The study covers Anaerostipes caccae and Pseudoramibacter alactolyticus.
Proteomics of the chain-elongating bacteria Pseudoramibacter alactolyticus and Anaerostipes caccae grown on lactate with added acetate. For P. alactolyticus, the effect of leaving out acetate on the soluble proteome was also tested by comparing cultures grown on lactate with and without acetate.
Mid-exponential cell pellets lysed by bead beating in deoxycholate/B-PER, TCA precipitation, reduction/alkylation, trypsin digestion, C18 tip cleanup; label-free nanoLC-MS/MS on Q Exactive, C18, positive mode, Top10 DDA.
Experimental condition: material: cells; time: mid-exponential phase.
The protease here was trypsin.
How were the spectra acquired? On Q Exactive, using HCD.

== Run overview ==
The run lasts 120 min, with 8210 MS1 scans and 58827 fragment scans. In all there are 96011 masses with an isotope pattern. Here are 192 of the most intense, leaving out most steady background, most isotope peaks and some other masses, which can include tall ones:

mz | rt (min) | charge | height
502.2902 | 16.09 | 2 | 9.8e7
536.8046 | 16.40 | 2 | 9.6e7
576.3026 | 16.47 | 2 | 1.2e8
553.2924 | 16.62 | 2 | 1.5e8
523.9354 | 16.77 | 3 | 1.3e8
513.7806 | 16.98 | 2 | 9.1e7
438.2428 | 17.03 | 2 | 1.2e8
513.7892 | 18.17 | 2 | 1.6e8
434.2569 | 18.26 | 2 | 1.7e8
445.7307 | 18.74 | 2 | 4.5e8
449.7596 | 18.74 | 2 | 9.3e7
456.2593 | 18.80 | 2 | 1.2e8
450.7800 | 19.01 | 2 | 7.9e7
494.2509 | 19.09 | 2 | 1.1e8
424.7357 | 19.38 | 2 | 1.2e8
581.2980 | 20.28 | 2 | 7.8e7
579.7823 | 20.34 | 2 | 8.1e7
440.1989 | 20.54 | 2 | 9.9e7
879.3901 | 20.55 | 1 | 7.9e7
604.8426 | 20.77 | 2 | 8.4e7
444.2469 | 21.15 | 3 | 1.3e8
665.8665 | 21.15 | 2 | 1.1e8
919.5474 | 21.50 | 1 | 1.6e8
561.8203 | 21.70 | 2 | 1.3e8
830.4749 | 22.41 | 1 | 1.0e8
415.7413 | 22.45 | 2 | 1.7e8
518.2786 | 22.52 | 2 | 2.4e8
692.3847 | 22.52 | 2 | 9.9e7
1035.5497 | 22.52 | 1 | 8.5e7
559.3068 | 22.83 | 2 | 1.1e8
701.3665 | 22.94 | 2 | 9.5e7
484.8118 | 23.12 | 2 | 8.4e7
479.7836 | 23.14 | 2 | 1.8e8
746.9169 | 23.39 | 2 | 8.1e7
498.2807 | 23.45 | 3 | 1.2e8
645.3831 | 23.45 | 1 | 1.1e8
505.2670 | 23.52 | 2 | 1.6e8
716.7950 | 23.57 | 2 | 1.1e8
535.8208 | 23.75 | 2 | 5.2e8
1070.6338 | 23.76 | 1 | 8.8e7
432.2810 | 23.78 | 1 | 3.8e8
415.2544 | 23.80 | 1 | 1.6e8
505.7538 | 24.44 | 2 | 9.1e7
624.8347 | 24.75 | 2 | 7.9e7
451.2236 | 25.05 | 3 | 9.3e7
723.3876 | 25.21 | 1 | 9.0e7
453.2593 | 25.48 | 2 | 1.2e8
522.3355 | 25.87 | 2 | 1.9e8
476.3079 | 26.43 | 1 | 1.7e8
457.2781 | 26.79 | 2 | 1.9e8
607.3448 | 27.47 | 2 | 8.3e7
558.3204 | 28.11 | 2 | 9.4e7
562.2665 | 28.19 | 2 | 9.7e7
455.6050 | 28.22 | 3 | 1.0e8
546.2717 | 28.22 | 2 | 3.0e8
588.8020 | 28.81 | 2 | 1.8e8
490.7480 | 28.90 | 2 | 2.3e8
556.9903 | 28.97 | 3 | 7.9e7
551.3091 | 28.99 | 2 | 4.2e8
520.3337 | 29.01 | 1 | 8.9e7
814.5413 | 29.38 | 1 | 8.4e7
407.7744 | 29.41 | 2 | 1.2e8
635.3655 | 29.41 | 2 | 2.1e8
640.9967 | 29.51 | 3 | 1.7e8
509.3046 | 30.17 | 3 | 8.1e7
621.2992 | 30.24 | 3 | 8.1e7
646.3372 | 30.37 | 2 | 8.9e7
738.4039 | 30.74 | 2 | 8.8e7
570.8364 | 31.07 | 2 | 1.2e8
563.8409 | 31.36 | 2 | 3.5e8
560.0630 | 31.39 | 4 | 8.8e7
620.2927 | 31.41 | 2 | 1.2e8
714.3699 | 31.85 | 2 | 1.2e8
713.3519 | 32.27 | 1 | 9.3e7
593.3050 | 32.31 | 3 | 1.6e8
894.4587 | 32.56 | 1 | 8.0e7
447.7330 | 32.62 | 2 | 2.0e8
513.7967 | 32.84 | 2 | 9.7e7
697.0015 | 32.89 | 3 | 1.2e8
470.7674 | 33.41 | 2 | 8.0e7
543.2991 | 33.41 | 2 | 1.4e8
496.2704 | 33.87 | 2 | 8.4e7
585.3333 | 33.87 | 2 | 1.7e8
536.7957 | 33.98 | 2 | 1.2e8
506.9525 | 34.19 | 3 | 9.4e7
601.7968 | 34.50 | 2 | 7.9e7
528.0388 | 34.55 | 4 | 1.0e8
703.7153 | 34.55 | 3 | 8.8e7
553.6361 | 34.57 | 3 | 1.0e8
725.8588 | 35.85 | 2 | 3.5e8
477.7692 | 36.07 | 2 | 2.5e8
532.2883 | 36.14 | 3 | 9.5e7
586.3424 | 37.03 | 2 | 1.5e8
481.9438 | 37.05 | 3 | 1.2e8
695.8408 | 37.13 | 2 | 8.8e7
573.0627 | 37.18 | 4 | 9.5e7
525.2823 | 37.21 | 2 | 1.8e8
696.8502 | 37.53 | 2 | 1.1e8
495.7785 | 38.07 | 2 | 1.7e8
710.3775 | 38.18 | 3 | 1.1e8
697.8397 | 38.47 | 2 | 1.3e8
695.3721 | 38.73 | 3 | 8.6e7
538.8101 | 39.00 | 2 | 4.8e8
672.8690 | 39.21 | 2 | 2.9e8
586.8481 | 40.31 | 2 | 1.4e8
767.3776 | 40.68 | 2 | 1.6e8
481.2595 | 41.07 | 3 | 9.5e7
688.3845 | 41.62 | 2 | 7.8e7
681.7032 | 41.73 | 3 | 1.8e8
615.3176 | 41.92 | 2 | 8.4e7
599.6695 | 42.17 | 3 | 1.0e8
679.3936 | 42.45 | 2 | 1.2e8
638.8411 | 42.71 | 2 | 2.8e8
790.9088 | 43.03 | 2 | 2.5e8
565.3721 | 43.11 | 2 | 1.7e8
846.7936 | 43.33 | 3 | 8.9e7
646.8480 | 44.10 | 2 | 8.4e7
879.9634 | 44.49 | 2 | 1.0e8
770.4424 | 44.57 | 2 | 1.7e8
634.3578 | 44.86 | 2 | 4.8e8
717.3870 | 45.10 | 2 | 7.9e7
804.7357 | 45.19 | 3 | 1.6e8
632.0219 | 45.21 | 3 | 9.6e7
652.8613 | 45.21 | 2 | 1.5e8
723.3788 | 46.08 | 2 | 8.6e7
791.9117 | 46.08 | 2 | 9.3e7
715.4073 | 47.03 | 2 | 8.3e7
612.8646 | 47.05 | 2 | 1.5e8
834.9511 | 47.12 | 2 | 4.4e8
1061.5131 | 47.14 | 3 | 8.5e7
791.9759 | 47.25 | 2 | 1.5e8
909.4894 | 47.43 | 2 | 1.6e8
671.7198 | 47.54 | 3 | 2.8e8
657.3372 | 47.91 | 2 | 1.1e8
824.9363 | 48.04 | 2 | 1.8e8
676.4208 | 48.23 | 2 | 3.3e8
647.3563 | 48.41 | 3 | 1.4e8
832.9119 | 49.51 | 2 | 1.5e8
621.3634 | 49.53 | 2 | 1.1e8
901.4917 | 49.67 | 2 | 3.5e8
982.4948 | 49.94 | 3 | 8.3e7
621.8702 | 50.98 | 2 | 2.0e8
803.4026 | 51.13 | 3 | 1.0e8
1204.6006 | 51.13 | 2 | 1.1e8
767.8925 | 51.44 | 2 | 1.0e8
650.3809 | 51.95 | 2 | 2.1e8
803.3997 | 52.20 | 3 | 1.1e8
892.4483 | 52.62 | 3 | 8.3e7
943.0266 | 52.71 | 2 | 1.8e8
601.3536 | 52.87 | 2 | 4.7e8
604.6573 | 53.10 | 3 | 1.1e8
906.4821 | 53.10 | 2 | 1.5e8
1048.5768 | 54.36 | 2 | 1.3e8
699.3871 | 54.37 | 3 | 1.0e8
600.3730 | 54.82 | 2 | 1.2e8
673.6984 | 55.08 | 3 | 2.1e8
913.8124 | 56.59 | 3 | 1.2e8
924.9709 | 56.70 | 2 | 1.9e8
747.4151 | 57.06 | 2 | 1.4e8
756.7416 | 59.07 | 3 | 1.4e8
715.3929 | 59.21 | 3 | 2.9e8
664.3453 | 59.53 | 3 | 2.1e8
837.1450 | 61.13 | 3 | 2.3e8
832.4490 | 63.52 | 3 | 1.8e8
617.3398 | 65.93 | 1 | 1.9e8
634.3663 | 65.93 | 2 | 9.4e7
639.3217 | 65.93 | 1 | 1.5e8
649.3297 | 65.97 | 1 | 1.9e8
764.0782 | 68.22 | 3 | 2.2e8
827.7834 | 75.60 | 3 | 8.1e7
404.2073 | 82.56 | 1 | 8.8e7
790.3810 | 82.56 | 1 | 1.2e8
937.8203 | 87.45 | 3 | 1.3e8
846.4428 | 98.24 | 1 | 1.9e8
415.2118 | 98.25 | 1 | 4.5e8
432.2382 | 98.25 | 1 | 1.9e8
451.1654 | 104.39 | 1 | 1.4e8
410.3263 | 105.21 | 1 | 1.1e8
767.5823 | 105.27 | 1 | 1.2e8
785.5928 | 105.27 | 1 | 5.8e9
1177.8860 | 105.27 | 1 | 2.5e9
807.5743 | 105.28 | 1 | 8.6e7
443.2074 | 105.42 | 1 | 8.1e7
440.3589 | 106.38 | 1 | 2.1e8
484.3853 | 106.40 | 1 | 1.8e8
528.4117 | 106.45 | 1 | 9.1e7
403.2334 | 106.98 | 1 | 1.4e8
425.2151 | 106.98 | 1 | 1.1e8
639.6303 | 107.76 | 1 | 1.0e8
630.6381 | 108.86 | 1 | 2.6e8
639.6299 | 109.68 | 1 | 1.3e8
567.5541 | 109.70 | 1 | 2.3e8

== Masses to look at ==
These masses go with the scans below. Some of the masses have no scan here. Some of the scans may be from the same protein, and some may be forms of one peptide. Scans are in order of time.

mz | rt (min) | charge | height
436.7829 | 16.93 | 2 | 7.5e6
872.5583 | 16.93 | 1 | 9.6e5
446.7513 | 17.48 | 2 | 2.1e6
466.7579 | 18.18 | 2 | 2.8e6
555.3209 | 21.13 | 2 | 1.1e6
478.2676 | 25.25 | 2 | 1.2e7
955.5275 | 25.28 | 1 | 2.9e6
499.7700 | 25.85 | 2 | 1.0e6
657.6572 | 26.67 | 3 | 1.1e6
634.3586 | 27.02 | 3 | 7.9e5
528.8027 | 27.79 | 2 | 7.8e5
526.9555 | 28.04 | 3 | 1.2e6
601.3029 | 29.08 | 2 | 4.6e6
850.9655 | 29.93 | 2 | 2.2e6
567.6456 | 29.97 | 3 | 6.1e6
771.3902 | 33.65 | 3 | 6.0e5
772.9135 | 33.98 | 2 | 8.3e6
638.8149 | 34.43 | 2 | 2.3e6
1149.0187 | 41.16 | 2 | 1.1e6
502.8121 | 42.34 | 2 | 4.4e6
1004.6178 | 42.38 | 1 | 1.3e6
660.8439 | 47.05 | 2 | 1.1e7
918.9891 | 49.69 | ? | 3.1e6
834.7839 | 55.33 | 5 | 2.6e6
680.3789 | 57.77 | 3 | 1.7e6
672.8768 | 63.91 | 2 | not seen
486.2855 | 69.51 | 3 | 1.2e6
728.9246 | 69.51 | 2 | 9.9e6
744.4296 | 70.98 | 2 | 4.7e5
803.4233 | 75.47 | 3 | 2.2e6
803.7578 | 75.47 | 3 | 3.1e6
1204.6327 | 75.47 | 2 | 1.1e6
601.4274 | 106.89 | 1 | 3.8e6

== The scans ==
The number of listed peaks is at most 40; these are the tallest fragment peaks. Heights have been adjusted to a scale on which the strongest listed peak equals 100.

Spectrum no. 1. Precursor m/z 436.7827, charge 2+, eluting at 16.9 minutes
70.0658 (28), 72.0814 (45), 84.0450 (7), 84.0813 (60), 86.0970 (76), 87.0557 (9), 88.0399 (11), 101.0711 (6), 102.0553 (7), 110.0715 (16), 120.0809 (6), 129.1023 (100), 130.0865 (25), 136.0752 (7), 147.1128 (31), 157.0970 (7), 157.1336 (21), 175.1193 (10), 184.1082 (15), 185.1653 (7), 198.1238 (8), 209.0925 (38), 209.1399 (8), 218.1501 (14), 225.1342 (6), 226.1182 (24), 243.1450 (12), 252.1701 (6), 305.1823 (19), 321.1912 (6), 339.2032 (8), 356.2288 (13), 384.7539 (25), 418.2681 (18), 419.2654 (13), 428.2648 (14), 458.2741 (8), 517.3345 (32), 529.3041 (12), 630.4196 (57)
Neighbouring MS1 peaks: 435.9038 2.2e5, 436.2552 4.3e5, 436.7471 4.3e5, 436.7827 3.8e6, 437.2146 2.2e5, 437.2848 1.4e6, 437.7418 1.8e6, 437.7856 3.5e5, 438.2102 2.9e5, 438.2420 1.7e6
Matched peaks:
- y(1) +K, 147.1128
- y(2) +A, 218.1501
- y(3) +S, 305.1823
- y(4) +L, 418.2681
- y(5) +V, 517.3345
- y(6) +L, 630.4196
- b(2) +NK, 243.1450
- b(3) +L, 356.2288
- y(1)-18, 129.1023
- y(1)-17, 130.0865
- b(2)-18, 225.1342
- b(2)-17, 226.1182
- b(3)-17, 339.2032
- a(1), 87.0557
- p-17^2+, 428.2648
- Imm-V, 72.0814
- Imm-K-17, 84.0813
- Imm-L/I, 86.0970
Call: NKLVLSAK - 98%
Source protein: S1 RNA binding domain protein (ANACAC_00921, B0MBX8, Anaerostipes caccae)

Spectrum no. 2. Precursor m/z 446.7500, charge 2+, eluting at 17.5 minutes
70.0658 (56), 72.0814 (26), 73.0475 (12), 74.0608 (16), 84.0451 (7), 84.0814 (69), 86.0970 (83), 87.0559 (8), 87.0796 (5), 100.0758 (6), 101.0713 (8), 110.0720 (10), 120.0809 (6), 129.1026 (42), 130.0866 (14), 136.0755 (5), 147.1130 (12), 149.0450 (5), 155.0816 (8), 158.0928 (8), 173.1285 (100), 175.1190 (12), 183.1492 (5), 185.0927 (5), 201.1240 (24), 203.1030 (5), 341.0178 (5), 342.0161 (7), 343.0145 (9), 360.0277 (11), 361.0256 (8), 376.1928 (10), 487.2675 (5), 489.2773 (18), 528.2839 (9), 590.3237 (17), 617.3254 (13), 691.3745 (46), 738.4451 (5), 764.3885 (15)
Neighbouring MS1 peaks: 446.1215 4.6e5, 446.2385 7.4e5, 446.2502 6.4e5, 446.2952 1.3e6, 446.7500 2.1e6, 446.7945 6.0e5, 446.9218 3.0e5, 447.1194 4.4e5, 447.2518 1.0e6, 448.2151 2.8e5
Matched peaks:
- y(1) +R, 175.1190
- y(3) +SN, 376.1928
- y(4) +L, 489.2773
- y(5) +T, 590.3237
- y(6) +T, 691.3745
- b(2) +SI, 201.1240
- y(1)-17, 158.0928
- a(2), 173.1285
- TT-18 internal, 185.0927
- TT internal, 203.1030
- Imm-T, 74.0608
- Imm-L/I, 86.0970
- Imm-N, 87.0559
Call: SITTLSNR via the M+1 peak - 90%
Source protein: Repeat protein (ANACAC_01693, B0MDQ0, Anaerostipes caccae)

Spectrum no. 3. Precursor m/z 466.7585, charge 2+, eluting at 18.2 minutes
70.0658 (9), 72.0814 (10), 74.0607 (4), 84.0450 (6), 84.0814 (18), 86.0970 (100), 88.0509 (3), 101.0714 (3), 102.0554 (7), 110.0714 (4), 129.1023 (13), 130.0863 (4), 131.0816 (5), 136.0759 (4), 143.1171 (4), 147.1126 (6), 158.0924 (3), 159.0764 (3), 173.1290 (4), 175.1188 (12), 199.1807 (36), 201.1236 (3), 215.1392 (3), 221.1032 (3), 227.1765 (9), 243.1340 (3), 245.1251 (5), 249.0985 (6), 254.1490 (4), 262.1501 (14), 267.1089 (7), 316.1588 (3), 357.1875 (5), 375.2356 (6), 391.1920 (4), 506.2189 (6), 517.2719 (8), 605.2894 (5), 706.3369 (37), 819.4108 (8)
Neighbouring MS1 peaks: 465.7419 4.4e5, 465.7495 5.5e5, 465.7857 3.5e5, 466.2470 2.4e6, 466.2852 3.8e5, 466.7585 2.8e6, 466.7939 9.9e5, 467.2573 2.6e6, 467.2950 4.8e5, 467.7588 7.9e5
Matched peaks:
- y(1) +R, 175.1188
- y(2) +S, 262.1501
- y(3) +E, 391.1920
- y(4) +D, 506.2189
- y(5) +V, 605.2894
- y(6) +T, 706.3369
- y(7) +I, 819.4108
- b(2) +II, 227.1765
- y(1)-17, 158.0924
- y(2)-17, 245.1251
- a(2), 199.1807
- TV-28 internal, 173.1290
- TV internal, 201.1236
- IT internal, 215.1392
- Imm-V, 72.0814
- Imm-T, 74.0607
- Imm-E-18, 84.0450
- Imm-L/I, 86.0970
- Imm-E, 102.0554
Call: IITVDESR - 99%
Source protein: S1 RNA binding domain protein (ANACAC_00921, B0MBX8, Anaerostipes caccae)

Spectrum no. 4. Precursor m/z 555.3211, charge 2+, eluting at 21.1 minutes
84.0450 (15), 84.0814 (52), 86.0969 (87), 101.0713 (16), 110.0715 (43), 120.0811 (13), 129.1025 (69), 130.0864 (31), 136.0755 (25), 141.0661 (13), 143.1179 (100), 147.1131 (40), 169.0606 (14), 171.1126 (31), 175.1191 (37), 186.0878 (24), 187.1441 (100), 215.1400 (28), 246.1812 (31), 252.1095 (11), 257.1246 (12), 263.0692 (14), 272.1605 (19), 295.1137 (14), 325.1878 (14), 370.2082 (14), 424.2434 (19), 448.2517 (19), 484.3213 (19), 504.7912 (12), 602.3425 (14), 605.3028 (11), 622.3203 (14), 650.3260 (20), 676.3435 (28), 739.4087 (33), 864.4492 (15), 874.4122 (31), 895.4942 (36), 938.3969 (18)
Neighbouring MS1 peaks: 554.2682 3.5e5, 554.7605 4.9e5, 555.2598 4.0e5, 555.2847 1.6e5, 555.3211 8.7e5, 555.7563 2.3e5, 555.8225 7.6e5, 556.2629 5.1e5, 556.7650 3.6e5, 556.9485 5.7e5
Matched peaks:
- y(1) +K, 147.1131
- y(2) +V, 246.1812
- y(5) +NIE, 602.3425
- y(6) +H, 739.4087
- y(6)^2+, 370.2082
- y(8) +GV, 895.4942
- y(8)^2+, 448.2517
- y(9)^2+ +L, 504.7912
- b(2) +TL, 215.1400
- b(3) +G, 272.1605
- b(6) +VHN, 622.3203
- b(8) +IE, 864.4492
- y(1)-18, 129.1025
- y(1)-17, 130.0864
- b(6)-17, 605.3028
- a(2), 187.1441
- LG-28 internal, 143.1179
- LG internal, 171.1126
- HN internal, 252.1095
- Imm-E-18, 84.0450
- Imm-K-17, 84.0814
- Imm-L/I, 86.0969
- Imm-H, 110.0715
Call: TLGVHNIEVK - 99%
Source protein: Large ribosomal subunit protein bL9 (rplI, B0MFQ7, Anaerostipes caccae)

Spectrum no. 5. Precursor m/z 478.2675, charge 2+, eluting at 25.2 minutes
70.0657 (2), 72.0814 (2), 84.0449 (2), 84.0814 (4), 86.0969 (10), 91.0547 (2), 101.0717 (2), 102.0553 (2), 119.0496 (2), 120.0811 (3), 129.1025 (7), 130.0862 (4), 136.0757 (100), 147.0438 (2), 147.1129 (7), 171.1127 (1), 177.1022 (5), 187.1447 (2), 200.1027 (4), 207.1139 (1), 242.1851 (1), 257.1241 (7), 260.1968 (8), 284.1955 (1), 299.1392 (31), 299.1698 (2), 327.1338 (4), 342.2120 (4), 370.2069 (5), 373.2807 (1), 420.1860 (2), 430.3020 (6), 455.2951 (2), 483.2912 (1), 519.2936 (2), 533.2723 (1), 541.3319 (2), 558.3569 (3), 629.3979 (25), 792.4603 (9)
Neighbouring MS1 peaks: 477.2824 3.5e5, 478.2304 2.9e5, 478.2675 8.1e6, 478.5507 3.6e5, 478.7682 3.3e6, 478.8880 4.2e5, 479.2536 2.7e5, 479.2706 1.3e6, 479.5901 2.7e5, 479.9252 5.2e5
Matched peaks:
- y(1) +K, 147.1129
- y(2) +L, 260.1968
- y(3) +I, 373.2807
- y(4) +G, 430.3020
- y(5) +Q, 558.3569
- y(6) +A, 629.3979
- y(7) +Y, 792.4603
- b(2) +YY, 327.1338
- y(1)-18, 129.1025
- y(1)-17, 130.0862
- y(2)-18, 242.1851
- y(5)-17, 541.3319
- a(2), 299.1392
- GI internal, 171.1127
- AQ internal, 200.1027
- AQG internal, 257.1241
- GIL internal, 284.1955
- QGI internal, 299.1698
- AQGI internal, 370.2069
- YAQG internal, 420.1860
- Imm-Q-17, 84.0449
- Imm-K-17, 84.0814
- Imm-L/I, 86.0969
- Imm-Q, 101.0717
- Imm-Y, 136.0757
Call: YYAQGILK - 99%
Source protein: S1 RNA binding domain protein (ANACAC_00921, B0MBX8, Anaerostipes caccae)

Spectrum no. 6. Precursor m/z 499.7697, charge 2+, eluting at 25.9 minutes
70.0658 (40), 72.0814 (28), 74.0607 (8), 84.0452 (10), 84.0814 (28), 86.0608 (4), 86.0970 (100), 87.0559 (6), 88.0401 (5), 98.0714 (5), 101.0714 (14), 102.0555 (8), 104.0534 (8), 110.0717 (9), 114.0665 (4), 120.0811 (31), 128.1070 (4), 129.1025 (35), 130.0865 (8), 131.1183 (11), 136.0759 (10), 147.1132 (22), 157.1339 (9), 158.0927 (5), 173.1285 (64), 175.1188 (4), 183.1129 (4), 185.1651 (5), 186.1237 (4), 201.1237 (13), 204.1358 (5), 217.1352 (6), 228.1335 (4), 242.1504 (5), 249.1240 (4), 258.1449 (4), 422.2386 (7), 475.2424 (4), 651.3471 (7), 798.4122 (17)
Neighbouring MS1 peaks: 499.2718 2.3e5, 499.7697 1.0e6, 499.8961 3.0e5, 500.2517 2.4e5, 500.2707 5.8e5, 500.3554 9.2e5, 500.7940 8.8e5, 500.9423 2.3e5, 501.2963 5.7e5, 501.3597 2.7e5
Matched peaks:
- y(1) +K, 147.1132
- y(4) +GFA, 422.2386
- y(6) +TQ, 651.3471
- y(7) +F, 798.4122
- b(2) +TV, 201.1237
- y(1)-18, 129.1025
- y(1)-17, 130.0865
- b(2)-18, 183.1129
- a(1), 74.0607
- a(2), 173.1285
- Imm-V, 72.0814
- Imm-Q-17, 84.0452
- Imm-K-17, 84.0814
- Imm-Q, 101.0714
- Imm-F, 120.0811
Call: TVFTQGFAK - 99%
Source protein: tRNA threonylcarbamoyladenosine biosynthesis protein TsaE (ANACAC_03271, B0MH34, Anaerostipes caccae)

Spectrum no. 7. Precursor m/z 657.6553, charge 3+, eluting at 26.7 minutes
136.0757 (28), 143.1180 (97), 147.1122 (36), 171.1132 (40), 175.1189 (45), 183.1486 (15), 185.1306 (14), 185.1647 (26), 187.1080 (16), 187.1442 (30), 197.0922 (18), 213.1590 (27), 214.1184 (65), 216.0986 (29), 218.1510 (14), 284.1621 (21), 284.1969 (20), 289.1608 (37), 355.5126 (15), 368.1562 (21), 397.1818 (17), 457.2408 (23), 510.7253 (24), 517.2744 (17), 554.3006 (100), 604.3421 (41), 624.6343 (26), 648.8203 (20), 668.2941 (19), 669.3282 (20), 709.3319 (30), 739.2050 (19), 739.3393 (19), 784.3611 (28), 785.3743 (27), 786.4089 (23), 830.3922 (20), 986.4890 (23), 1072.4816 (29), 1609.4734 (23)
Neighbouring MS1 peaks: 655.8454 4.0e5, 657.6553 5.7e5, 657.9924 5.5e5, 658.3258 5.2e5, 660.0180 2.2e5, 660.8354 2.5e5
Matched peaks:
- y(1) +K, 147.1122
- y(3) +YF, 457.2408
- y(4) +P, 554.3006
- y(5) +D, 669.3282
- y(6) +D, 784.3611
- y(8) +C(cam)K, 1072.4816
- y(15)^3+, 624.6343
- b(2) +VN, 214.1184
- b(7), 786.4089
- b(12)^2+, 709.3319
- b(2)-17, 197.0922
- b(14)-18^2+, 830.3922
- Imm-Y, 136.0757
Call: VNVKDETLC(cam)KDDPYFK - 99%
Source protein: PTS system maltose-specific EIICB component (glvC, B0MHX6, Anaerostipes caccae)

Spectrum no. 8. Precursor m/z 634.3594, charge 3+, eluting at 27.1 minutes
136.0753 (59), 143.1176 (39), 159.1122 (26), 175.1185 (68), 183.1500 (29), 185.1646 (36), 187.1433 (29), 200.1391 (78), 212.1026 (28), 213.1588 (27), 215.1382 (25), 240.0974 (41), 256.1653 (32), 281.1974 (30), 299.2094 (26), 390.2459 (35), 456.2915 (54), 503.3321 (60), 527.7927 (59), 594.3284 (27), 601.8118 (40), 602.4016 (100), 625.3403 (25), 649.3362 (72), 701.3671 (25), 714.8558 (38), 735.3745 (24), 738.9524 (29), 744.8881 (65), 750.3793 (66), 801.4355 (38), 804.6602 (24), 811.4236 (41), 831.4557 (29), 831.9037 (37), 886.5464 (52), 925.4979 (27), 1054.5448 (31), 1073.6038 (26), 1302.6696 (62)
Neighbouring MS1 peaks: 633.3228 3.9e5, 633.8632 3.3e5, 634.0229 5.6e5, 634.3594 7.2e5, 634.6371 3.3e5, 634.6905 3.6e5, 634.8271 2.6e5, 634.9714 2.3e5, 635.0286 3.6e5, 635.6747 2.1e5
Matched peaks:
- y(1) +R, 175.1185
- y(3) +SK, 390.2459
- y(4) +L, 503.3321
- y(5) +V, 602.4016
- y(8) +GNI, 886.5464
- y(11)^2+ +DGE, 594.3284
- y(12) +D, 1302.6696
- y(13)^2+ +V, 701.3671
- y(14)^2+ +S, 744.8881
- y(15)^2+ +I, 801.4355
- b(2) +AK, 200.1391
- b(3) +V, 299.2094
- b(3)-18, 281.1974
- b(8)-17, 811.4236
- VI-28 internal, 185.1646
- VI internal, 213.1588
Call: AKVISVDDGEGNIVLSKR via the M+1 peak - 99%
Source protein: S1 RNA binding domain protein (ANACAC_00921, B0MBX8, Anaerostipes caccae)

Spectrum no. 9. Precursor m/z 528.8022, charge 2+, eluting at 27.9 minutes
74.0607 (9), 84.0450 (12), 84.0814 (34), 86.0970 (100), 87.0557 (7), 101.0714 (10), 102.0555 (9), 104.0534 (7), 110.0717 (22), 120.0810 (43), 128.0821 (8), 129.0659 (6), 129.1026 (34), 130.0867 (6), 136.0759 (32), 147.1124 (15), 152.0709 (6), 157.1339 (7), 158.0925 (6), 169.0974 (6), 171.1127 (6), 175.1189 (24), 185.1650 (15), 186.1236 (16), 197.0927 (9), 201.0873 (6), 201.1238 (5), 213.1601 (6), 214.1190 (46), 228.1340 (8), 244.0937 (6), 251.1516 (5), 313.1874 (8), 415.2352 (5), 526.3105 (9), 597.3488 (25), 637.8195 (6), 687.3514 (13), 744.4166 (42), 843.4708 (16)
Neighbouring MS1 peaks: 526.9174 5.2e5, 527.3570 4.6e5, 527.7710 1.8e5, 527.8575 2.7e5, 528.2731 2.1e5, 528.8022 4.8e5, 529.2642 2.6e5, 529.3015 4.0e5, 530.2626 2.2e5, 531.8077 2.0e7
Matched peaks:
- y(1) +R, 175.1189
- y(4) +TIH, 526.3105
- y(5) +A, 597.3488
- y(6) +F, 744.4166
- b(2) +VN, 214.1190
- b(3) +V, 313.1874
- y(1)-17, 158.0925
- b(2)-17, 197.0927
- a(2), 186.1236
- IH internal, 251.1516
- Imm-T, 74.0607
- Imm-L/I, 86.0970
- Imm-N, 87.0557
- Imm-H, 110.0717
- Imm-F, 120.0810
Call: VNVFATIHR - 99%
Source protein: Guanine deaminase (ANACAC_03592, B0MIY7, Anaerostipes caccae)

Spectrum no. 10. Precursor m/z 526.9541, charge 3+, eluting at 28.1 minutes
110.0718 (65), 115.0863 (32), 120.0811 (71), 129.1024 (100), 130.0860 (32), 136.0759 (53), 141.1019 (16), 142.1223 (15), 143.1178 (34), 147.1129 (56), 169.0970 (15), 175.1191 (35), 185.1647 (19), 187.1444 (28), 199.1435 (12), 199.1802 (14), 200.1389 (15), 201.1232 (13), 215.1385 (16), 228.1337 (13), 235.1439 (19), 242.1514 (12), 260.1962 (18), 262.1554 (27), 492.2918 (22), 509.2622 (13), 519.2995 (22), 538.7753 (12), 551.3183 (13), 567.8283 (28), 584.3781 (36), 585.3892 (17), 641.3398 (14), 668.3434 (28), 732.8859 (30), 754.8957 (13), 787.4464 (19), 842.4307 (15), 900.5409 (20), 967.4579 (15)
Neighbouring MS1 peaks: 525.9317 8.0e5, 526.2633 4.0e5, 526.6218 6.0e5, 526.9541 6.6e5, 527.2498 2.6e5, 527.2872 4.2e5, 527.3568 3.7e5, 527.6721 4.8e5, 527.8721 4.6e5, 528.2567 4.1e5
Matched peaks:
- y(1) +K, 147.1129
- y(2) +L, 260.1962
- y(6), 787.4464
- y(7) +L, 900.5409
- y(8)^2+ +H, 519.2995
- y(9)^2+ +P, 567.8283
- y(12)^2+ +TDN, 732.8859
- b(2) +LT, 215.1385
- y(1)-18, 129.1024
- y(1)-17, 130.0860
- a(2), 187.1444
- Imm-H, 110.0718
- Imm-Y, 136.0759
Call: LTDNPHLNLYHLK via the M+1 peak - 99%
Source protein: Hydrolase, NUDIX family (ANACAC_01769, B0MDX6, Anaerostipes caccae)

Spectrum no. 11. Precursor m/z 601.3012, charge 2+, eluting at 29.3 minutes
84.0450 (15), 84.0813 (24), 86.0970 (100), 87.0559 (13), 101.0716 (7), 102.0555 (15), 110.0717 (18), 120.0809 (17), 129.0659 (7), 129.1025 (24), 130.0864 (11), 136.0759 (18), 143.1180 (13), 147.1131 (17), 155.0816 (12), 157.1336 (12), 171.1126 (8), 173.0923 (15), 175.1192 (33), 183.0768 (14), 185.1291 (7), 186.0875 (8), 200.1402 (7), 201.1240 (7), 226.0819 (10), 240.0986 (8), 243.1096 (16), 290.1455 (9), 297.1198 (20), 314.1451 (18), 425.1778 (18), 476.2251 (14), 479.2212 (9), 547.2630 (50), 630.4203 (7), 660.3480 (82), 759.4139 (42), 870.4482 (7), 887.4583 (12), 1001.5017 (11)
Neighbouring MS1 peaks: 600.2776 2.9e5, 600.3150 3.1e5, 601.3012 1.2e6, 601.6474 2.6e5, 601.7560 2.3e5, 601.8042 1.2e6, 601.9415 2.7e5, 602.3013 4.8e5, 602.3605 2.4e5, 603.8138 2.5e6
Matched peaks:
- y(1) +R, 175.1192
- y(2) +D, 290.1455
- y(3) +W, 476.2251
- y(4) +A, 547.2630
- y(5) +L, 660.3480
- y(6) +V, 759.4139
- y(7)-17, 870.4482
- b(2)-18, 183.0768
- b(3)-18, 297.1198
- b(4)-18, 425.1778
- a(1), 102.0555
- a(2), 173.0923
- LA-28 internal, 157.1336
- LA internal, 185.1291
- AN internal, 186.0875
- NQ internal, 243.1096
- ANQ internal, 314.1451
- Imm-E-18, 84.0450
- Imm-L/I, 86.0970
- Imm-N, 87.0559
- Imm-Q, 101.0716
Call: EANQVLAWDR - 99%
Source protein: S1 RNA binding domain protein (ANACAC_00921, B0MBX8, Anaerostipes caccae)

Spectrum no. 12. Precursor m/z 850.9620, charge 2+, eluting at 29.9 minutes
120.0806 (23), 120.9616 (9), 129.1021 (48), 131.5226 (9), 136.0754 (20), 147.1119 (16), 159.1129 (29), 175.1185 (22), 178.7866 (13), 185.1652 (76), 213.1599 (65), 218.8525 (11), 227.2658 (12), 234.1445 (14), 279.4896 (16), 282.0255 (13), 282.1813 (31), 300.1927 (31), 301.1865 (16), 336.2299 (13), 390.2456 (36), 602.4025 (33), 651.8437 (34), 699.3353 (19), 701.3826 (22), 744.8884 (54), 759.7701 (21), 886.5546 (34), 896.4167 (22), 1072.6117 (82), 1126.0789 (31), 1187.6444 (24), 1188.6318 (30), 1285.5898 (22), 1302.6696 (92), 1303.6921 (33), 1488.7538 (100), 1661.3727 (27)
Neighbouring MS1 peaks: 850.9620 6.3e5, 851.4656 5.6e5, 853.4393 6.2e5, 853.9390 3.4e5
Matched peaks:
- y(1) +R, 175.1185
- y(3) +SK, 390.2456
- y(5) +VL, 602.4025
- y(8) +GNI, 886.5546
- y(10) +GE, 1072.6117
- y(11) +D, 1187.6444
- y(12) +D, 1302.6696
- y(12)^2+, 651.8437
- y(13)^2+ +V, 701.3826
- y(14) +S, 1488.7538
- y(14)^2+, 744.8884
- b(2) +VI, 213.1599
- b(3) +S, 300.1927
- b(3)-18, 282.1813
- a(2), 185.1652
Call: VISVDDGEGNIVLSKR - 99%
Source protein: S1 RNA binding domain protein (ANACAC_00921, B0MBX8, Anaerostipes caccae)

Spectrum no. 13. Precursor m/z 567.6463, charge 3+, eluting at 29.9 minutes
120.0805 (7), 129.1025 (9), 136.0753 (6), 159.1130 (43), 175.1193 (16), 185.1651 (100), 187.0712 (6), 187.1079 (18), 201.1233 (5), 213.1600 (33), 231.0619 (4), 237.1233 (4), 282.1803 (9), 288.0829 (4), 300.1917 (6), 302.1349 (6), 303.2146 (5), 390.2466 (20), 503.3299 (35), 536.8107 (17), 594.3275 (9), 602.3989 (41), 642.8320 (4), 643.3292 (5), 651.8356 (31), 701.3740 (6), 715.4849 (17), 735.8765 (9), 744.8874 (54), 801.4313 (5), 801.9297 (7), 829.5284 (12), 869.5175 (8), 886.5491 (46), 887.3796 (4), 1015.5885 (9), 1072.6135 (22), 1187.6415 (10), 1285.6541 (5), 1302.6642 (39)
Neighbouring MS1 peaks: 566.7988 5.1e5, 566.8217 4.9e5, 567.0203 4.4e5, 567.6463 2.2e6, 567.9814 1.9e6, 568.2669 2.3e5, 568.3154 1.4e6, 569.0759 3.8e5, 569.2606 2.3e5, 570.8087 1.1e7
The same neutral mass as scan 12, in a different charge state and at about the same time. Shared peaks include scan 12's y(5), y(8), y(10), y(11), y(12), y(12)^2+, y(13)^2+ and y(14)^2+.
Matched peaks:
- y(1) +R, 175.1193
- y(2) +K, 303.2146
- y(3) +S, 390.2466
- y(4) +L, 503.3299
- y(5) +V, 602.3989
- y(6) +I, 715.4849
- y(7) +N, 829.5284
- y(8) +G, 886.5491
- y(9) +E, 1015.5885
- y(10) +G, 1072.6135
- y(10)^2+, 536.8107
- y(11) +D, 1187.6415
- y(11)^2+, 594.3275
- y(12) +D, 1302.6642
- y(12)^2+, 651.8356
- y(13)^2+ +V, 701.3740
- y(14)^2+ +S, 744.8874
- y(15)^2+ +I, 801.4313
- b(2) +VI, 213.1600
- b(3) +S, 300.1917
- y(8)-17, 869.5175
- y(12)-18^2+, 642.8320
- y(12)-17^2+, 643.3292
- y(14)-18^2+, 735.8765
- b(3)-18, 282.1803
- a(2), 185.1651
- SV-28 internal, 159.1130
- GE internal, 187.0712
- SV internal, 187.1079
- IS internal, 201.1233
- DD internal, 231.0619
- DDG internal, 288.0829
- SVD internal, 302.1349
- y(15)^2+ 13C, 801.9297
Call: VISVDDGEGNIVLSKR - 99%
Source protein: S1 RNA binding domain protein (ANACAC_00921, B0MBX8, Anaerostipes caccae)

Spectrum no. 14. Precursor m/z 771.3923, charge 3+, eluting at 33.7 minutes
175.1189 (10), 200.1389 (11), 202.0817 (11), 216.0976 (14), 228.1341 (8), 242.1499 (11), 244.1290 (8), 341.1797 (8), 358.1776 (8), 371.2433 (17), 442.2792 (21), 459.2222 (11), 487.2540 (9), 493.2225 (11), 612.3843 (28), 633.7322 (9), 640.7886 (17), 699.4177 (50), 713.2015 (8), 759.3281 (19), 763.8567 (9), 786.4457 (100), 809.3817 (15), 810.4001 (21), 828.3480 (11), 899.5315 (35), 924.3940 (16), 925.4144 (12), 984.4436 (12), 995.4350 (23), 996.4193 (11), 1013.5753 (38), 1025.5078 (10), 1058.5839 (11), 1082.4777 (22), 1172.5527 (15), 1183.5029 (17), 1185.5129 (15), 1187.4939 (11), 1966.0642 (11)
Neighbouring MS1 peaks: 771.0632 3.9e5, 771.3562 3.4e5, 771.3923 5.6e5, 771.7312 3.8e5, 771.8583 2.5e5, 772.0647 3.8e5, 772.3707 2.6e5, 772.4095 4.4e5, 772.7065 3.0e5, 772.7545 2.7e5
Matched peaks:
- y(1) +R, 175.1189
- y(3) +PV, 371.2433
- y(4) +A, 442.2792
- y(6) +GI, 612.3843
- y(7) +S, 699.4177
- y(8) +S, 786.4457
- y(9) +L, 899.5315
- y(10) +N, 1013.5753
- b(7), 759.3281
- b(9) +PQ, 984.4436
- b(11) +SN, 1185.5129
- b(12)-18^2+, 640.7886
- NL-28 internal, 200.1389
- SN internal, 202.0817
- QS internal, 216.0976
- NL internal, 228.1341
- GIA internal, 242.1499
Call: GVYAAHC(cam)PQSNLNLSSGIAPVR via the M+1 peak - 95%
Source protein: Guanine deaminase (ANACAC_03592, B0MIY7, Anaerostipes caccae)

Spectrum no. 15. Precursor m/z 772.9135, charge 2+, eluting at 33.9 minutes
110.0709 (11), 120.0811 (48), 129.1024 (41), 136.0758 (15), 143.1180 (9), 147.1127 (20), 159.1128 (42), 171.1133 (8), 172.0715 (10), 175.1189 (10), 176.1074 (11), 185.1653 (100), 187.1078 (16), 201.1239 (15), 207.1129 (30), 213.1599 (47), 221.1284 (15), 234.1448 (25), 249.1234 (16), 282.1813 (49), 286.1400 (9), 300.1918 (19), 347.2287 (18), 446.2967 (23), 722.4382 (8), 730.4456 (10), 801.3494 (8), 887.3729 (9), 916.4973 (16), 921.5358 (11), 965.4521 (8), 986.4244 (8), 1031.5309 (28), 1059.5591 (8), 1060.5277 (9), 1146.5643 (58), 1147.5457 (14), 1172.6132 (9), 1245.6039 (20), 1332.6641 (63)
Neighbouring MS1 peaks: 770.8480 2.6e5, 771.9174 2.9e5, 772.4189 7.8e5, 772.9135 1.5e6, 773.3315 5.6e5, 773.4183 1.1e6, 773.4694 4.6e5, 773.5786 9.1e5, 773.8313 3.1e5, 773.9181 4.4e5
Compared with scan 12, the neutral mass is about 156.10 Da lighter. Recurring here: that scan's b(2) and b(3). Moved by the same mass: that scan's y(3) to 234.1448 (y(2) here), y(5) to 446.2967 (y(4) here), y(8) to 730.4456 (y(7) here), y(11) to 1031.5309 (y(10) here), y(12) to 1146.5643 (y(11) here).
Matched peaks:
- y(1) +K, 147.1127
- y(2) +S, 234.1448
- y(3) +L, 347.2287
- y(4) +V, 446.2967
- y(7) +GNI, 730.4456
- y(10) +DGE, 1031.5309
- y(11) +D, 1146.5643
- y(13) +SV, 1332.6641
- b(2) +VI, 213.1599
- b(3) +S, 300.1918
- y(1)-18, 129.1024
- b(3)-18, 282.1813
- a(2), 185.1653
- SV-28 internal, 159.1128
- GN internal, 172.0715
- SV internal, 187.1078
- IS internal, 201.1239
Call: VISVDDGEGNIVLSK - 99%
Source protein: S1 RNA binding domain protein (ANACAC_00921, B0MBX8, Anaerostipes caccae)

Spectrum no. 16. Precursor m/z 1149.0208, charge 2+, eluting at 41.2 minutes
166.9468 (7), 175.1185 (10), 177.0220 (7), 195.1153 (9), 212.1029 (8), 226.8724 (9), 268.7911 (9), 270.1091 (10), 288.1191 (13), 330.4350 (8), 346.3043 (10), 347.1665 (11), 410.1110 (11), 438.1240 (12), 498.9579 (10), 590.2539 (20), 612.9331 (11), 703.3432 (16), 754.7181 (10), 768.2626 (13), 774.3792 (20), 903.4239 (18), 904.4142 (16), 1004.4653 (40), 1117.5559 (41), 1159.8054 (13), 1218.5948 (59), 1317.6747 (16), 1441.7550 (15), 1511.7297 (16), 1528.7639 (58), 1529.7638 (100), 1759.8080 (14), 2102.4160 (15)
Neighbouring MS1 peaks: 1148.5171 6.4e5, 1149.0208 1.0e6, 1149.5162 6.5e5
Matched peaks:
- y(1) +R, 175.1185
- y(3) +GD, 347.1665
- y(5) +NE, 590.2539
- y(6) +L, 703.3432
- y(7) +A, 774.3792
- y(8) +E, 903.4239
- y(9) +T, 1004.4653
- y(10) +L, 1117.5559
- y(11) +T, 1218.5948
- y(12) +V, 1317.6747
- y(14) +PN, 1528.7639
- b(3) +ASE, 288.1191
- b(7), 768.2626
- y(14)-17, 1511.7297
- b(3)-18, 270.1091
- PN internal, 212.1029
- y(14) 13C, 1529.7638
Call: ASEYSDDPNVTLTEALNEGDR via the M+1 peak - 98%
Source protein: S1 RNA binding domain protein (ANACAC_00921, B0MBX8, Anaerostipes caccae)

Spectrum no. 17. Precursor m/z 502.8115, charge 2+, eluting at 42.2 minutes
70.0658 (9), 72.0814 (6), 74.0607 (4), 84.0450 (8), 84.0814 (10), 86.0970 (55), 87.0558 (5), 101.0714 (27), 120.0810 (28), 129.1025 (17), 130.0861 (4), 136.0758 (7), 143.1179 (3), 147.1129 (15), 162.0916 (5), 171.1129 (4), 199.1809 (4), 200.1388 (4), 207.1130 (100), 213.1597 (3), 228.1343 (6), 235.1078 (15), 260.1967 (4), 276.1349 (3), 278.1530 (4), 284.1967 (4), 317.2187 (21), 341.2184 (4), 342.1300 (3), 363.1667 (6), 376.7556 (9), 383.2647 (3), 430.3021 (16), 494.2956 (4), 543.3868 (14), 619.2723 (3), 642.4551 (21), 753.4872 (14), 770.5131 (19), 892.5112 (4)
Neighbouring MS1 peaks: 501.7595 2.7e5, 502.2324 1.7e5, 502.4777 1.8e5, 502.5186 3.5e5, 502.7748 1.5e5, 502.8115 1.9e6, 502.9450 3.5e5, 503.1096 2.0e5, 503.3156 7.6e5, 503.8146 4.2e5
Matched peaks:
- y(1) +K, 147.1129
- y(2) +L, 260.1967
- y(3) +G, 317.2187
- y(4) +I, 430.3021
- y(5) +I, 543.3868
- y(6) +V, 642.4551
- y(7) +Q, 770.5131
- b(2) +SF, 235.1078
- b(3) +Q, 363.1667
- y(1)-18, 129.1025
- y(1)-17, 130.0861
- y(7)-17, 753.4872
- a(2), 207.1130
- p-17^2+, 494.2956
- IG-28 internal, 143.1179
- IG internal, 171.1129
- QV-28 internal, 200.1388
- VI internal, 213.1597
- QV internal, 228.1343
- FQ internal, 276.1349
- IIG internal, 284.1967
- QVI internal, 341.2184
- VIIG internal, 383.2647
- Imm-V, 72.0814
- Imm-Q-17, 84.0450
- Imm-K-17, 84.0814
- Imm-L/I, 86.0970
- Imm-Q, 101.0714
- Imm-F, 120.0810
Call: SFQVIIGLK - 99%
Source protein: PTS system maltose-specific EIICB component (glvC, B0MHX6, Anaerostipes caccae)

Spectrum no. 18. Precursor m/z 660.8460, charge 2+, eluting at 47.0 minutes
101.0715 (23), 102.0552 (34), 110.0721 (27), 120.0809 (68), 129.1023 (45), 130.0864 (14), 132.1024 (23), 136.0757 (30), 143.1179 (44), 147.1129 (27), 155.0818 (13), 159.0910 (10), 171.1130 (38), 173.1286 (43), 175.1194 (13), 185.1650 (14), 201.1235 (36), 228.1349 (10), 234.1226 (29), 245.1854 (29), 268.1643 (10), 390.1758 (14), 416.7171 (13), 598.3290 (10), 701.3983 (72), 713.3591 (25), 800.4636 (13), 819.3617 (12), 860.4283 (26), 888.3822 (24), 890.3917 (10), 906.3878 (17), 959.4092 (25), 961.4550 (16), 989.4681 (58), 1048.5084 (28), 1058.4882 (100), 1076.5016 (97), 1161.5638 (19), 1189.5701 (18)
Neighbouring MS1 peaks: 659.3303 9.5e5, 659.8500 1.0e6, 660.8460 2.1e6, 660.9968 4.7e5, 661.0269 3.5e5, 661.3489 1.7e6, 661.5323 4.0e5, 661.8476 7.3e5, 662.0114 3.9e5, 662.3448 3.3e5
Matched peaks:
- y(1) +L, 132.1024
- y(2) +L, 245.1854
- b(2) +VA, 171.1130
- b(3) +G, 228.1349
- b(6) +VRD, 598.3290
- b(7) +D, 713.3591
- b(8) +F, 860.4283
- b(9) +E, 989.4681
- b(10) +S, 1076.5016
- b(10)-18, 1058.4882
- a(2), 143.1179
- a(10), 1048.5084
- SL-28 internal, 173.1286
- SL internal, 201.1235
- Imm-E, 102.0552
- Imm-F, 120.0809
Call: VAGVRDDFESLL - 99%
Source protein: PTS system maltose-specific EIICB component (glvC, B0MHX6, Anaerostipes caccae)

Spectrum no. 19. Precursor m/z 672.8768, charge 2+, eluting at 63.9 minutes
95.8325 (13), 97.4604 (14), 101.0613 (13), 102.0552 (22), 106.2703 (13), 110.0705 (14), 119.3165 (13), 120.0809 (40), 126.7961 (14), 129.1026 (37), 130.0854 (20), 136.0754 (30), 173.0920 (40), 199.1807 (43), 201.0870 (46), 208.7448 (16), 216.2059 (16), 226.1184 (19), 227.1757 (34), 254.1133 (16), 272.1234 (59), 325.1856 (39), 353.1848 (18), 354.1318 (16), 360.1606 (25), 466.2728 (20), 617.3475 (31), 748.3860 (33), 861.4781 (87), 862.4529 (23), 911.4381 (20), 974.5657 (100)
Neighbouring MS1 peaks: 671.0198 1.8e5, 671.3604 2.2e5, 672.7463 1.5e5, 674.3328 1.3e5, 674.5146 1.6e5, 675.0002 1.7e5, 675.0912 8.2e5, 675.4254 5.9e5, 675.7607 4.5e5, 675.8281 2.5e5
Matched peaks:
- y(5), 617.3475
- y(6) +M, 748.3860
- y(7) +L, 861.4781
- y(8) +L, 974.5657
- b(2) +EA, 201.0870
- b(3) +A, 272.1234
- y(1)-18, 129.1026
- y(1)-17, 130.0854
- b(3)-18, 254.1133
- b(4)-18, 353.1848
- b(5)-18, 466.2728
- a(1), 102.0552
- a(2), 173.0920
- LL-28 internal, 199.1807
- LL internal, 227.1757
- LMD internal, 360.1606
Call: EAAVLLMDLLEK - 99%
Source protein: Guanine deaminase (ANACAC_03592, B0MIY7, Anaerostipes caccae)

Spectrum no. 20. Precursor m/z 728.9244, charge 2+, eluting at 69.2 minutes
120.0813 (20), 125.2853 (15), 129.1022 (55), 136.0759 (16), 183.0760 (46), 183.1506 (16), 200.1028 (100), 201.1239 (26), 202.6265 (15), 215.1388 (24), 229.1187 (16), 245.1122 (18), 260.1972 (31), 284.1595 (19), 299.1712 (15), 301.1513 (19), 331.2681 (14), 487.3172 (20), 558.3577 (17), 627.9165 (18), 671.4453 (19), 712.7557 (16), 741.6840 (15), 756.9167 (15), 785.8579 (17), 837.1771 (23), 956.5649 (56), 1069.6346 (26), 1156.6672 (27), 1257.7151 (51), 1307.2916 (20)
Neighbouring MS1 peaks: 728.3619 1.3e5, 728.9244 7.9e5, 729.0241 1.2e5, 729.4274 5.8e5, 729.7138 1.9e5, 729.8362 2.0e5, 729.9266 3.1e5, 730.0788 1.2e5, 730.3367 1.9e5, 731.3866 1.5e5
Matched peaks:
- y(2) +KL, 260.1972
- y(4) +NL, 487.3172
- y(5) +A, 558.3577
- y(6) +L, 671.4453
- y(9) +GDL, 956.5649
- b(2) +AQ, 200.1028
- b(3) +T, 301.1513
- b(2)-17, 183.0760
- LAN internal, 299.1712
Call: AQTSLGDLLANLKL - 99%
Source protein: S1 RNA binding domain protein (ANACAC_00921, B0MBX8, Anaerostipes caccae)

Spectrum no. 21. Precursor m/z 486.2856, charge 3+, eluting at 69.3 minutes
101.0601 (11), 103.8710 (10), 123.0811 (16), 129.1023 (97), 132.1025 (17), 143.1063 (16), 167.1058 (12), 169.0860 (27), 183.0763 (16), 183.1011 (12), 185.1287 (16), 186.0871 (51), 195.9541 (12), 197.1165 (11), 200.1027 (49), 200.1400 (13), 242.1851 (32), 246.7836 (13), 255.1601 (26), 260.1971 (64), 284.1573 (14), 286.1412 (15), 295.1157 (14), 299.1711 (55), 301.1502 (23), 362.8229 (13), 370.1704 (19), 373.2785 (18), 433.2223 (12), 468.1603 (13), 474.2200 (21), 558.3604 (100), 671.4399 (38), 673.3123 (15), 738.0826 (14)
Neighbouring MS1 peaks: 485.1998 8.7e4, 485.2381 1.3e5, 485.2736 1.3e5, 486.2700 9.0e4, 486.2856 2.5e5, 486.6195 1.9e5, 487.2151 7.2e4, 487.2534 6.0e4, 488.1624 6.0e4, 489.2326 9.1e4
Same neutral mass as scan 20, at another charge and at about the same time. The peaks in common include scan 20's b(2), b(3), y(2), y(5) and y(6).
Matched peaks:
- y(1) +L, 132.1025
- y(2) +K, 260.1971
- y(3) +L, 373.2785
- y(5) +AN, 558.3604
- y(6) +L, 671.4399
- b(2) +AQ, 200.1027
- b(3) +T, 301.1502
- b(7), 673.3123
- y(2)-18, 242.1851
- b(2)-17, 183.0763
- b(4)-18, 370.1704
- LGD internal, 286.1412
- LAN internal, 299.1711
Call: AQTSLGDLLANLKL - 99%
Source protein: S1 RNA binding domain protein (ANACAC_00921, B0MBX8, Anaerostipes caccae)

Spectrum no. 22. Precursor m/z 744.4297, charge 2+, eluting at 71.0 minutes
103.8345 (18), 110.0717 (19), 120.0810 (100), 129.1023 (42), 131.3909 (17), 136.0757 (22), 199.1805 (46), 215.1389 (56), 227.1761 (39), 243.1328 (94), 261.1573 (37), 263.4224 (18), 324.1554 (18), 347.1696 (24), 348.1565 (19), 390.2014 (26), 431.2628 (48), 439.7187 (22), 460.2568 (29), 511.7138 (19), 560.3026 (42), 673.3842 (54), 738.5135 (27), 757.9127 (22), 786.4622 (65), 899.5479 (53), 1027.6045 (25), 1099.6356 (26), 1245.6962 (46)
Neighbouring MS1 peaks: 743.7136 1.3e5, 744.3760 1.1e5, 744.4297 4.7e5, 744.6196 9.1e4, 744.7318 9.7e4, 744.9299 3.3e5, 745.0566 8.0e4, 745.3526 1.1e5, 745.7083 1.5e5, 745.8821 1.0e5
Matched peaks:
- y(3) +GGK, 261.1573
- y(5) +GL, 431.2628
- y(6) +E, 560.3026
- y(7) +L, 673.3842
- y(8) +I, 786.4622
- y(9) +L, 899.5479
- y(10) +Q, 1027.6045
- y(12) +FA, 1245.6962
- b(2) +IE, 243.1328
- b(3) +F, 390.2014
- y(1)-18, 129.1023
- a(2), 215.1389
- LI-28 internal, 199.1805
- LI internal, 227.1761
- FAQ internal, 347.1696
- EFA internal, 348.1565
- FAQL internal, 460.2568
- Imm-F, 120.0810
Call: IEFAQLILEGLGGK - 99%
Source protein: PTS system maltose-specific EIICB component (glvC, B0MHX6, Anaerostipes caccae)

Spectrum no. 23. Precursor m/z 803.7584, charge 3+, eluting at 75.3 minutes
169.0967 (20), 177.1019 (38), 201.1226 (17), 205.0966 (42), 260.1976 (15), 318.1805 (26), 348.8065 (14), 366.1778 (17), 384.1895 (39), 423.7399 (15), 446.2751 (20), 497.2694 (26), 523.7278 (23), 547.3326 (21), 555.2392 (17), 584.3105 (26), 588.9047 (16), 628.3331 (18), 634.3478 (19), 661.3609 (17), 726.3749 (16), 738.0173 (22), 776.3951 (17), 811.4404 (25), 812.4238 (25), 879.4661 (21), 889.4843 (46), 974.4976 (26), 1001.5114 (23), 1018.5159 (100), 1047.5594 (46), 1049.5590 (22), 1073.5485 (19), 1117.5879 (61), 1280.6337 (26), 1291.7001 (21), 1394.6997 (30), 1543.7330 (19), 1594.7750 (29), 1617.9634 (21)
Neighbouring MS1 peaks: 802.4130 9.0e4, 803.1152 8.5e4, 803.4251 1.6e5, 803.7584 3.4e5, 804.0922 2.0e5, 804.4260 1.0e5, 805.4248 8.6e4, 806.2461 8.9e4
Matched peaks:
- y(2) +LK, 260.1976
- y(3) +W, 446.2751
- y(4) +T, 547.3326
- y(5) +N, 661.3609
- y(7) +DL, 889.4843
- y(8) +E, 1018.5159
- y(9) +V, 1117.5879
- y(10) +Y, 1280.6337
- y(11) +N, 1394.6997
- b(2) +GF, 205.0966
- b(3) +I, 318.1805
- y(8)-17, 1001.5114
- a(2), 177.1019
- PA internal, 169.0967
- LS internal, 201.1226
- PASQ internal, 384.1895
- PASQL internal, 497.2694
Call: GFIPASQLSLNYVEDLNTWLK via the M+1 peak - 98%
Source protein: S1 RNA binding domain protein (ANACAC_00921, B0MBX8, Anaerostipes caccae)

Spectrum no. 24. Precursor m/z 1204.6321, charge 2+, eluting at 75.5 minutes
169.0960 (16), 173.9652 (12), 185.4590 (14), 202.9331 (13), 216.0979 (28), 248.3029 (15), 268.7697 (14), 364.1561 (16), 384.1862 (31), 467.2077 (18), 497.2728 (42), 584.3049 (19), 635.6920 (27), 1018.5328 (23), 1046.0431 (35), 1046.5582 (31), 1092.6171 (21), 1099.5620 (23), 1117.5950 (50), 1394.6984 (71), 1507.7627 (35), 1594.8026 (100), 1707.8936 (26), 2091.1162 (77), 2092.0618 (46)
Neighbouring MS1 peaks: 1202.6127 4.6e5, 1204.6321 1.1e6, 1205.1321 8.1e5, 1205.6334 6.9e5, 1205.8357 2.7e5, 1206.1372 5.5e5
Matched peaks:
- y(8), 1018.5328
- y(9) +V, 1117.5950
- y(11) +NY, 1394.6984
- y(12) +L, 1507.7627
- y(13) +S, 1594.8026
- y(14) +L, 1707.8936
- y(18), 2091.1162
- y(18)^2+, 1046.0431
- y(9)-18, 1099.5620
- PA internal, 169.0960
- SQ internal, 216.0979
- PASQ internal, 384.1862
- PASQL internal, 497.2728
- PASQLS internal, 584.3049
Call: GFIPASQLSLNYVEDLNTWLK - 90%
Source protein: S1 RNA binding domain protein (ANACAC_00921, B0MBX8, Anaerostipes caccae)

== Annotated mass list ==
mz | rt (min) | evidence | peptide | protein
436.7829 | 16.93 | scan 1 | NKLVLSAK | S1 RNA binding domain protein (B0MBX8)
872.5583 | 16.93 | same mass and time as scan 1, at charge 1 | NKLVLSAK | S1 RNA binding domain protein (B0MBX8)
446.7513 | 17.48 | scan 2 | SITTLSNR via the M+1 peak | Repeat protein (B0MDQ0)
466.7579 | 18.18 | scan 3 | IITVDESR | S1 RNA binding domain protein (B0MBX8)
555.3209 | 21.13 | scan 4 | TLGVHNIEVK | rplI
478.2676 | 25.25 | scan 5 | YYAQGILK | S1 RNA binding domain protein (B0MBX8)
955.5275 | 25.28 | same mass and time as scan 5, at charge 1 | YYAQGILK | S1 RNA binding domain protein (B0MBX8)
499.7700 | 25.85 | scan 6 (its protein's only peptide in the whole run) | TVFTQGFAK | tRNA threonylcarbamoyladenosine biosynthesis protein TsaE (B0MH34) (rests on one peptide)
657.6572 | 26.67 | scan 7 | VNVKDETLC(cam)KDDPYFK | glvC
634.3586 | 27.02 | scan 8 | AKVISVDDGEGNIVLSKR via the M+1 peak | S1 RNA binding domain protein (B0MBX8)
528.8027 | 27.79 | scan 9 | VNVFATIHR | Guanine deaminase (B0MIY7)
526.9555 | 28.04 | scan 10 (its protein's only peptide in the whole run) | LTDNPHLNLYHLK via the M+1 peak | Hydrolase, NUDIX family (B0MDX6) (rests on one peptide)
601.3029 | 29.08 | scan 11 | EANQVLAWDR | S1 RNA binding domain protein (B0MBX8)
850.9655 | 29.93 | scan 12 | VISVDDGEGNIVLSKR | S1 RNA binding domain protein (B0MBX8)
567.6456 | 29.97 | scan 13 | VISVDDGEGNIVLSKR | S1 RNA binding domain protein (B0MBX8)
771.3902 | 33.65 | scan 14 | GVYAAHC(cam)PQSNLNLSSGIAPVR via the M+1 peak | Guanine deaminase (B0MIY7)
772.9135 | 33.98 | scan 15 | VISVDDGEGNIVLSK | S1 RNA binding domain protein (B0MBX8)
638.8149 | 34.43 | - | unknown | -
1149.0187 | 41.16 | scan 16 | ASEYSDDPNVTLTEALNEGDR via the M+1 peak | S1 RNA binding domain protein (B0MBX8)
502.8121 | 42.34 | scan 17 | SFQVIIGLK | glvC
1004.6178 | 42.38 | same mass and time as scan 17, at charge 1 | SFQVIIGLK | glvC
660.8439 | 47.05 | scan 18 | VAGVRDDFESLL | glvC
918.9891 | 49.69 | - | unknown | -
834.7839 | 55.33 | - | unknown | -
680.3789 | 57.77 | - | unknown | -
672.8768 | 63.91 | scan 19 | EAAVLLMDLLEK | Guanine deaminase (B0MIY7)
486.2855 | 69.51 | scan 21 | AQTSLGDLLANLKL | S1 RNA binding domain protein (B0MBX8)
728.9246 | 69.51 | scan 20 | AQTSLGDLLANLKL | S1 RNA binding domain protein (B0MBX8)
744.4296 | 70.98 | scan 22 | IEFAQLILEGLGGK | glvC
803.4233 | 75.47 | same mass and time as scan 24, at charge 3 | GFIPASQLSLNYVEDLNTWLK | S1 RNA binding domain protein (B0MBX8)
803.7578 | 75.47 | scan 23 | GFIPASQLSLNYVEDLNTWLK via the M+1 peak | S1 RNA binding domain protein (B0MBX8)
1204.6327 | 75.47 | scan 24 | GFIPASQLSLNYVEDLNTWLK | S1 RNA binding domain protein (B0MBX8)
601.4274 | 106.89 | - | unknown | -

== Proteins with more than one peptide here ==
- Scans 1, 3, 5, 8, 11, 12, 13, 15, 16, 20, 21, 23 and 24: 10 peptides of S1 RNA binding domain protein (ANACAC_00921, B0MBX8, Anaerostipes caccae). These scans cover residues 53-81, 84-111, 143-163, 170-185 and 296-309 of its 309 residues.
- Scans 7, 17, 18 and 22: 4 peptides of PTS system maltose-specific EIICB component (glvC, B0MHX6, Anaerostipes caccae). These scans cover residues 442-455, 470-485 and 498-518 of its 518 residues.
- Scans 9, 14 and 19: 3 peptides of Guanine deaminase (ANACAC_03592, B0MIY7, Anaerostipes caccae). These scans cover residues 123-143 and 279-300 of its 425 residues.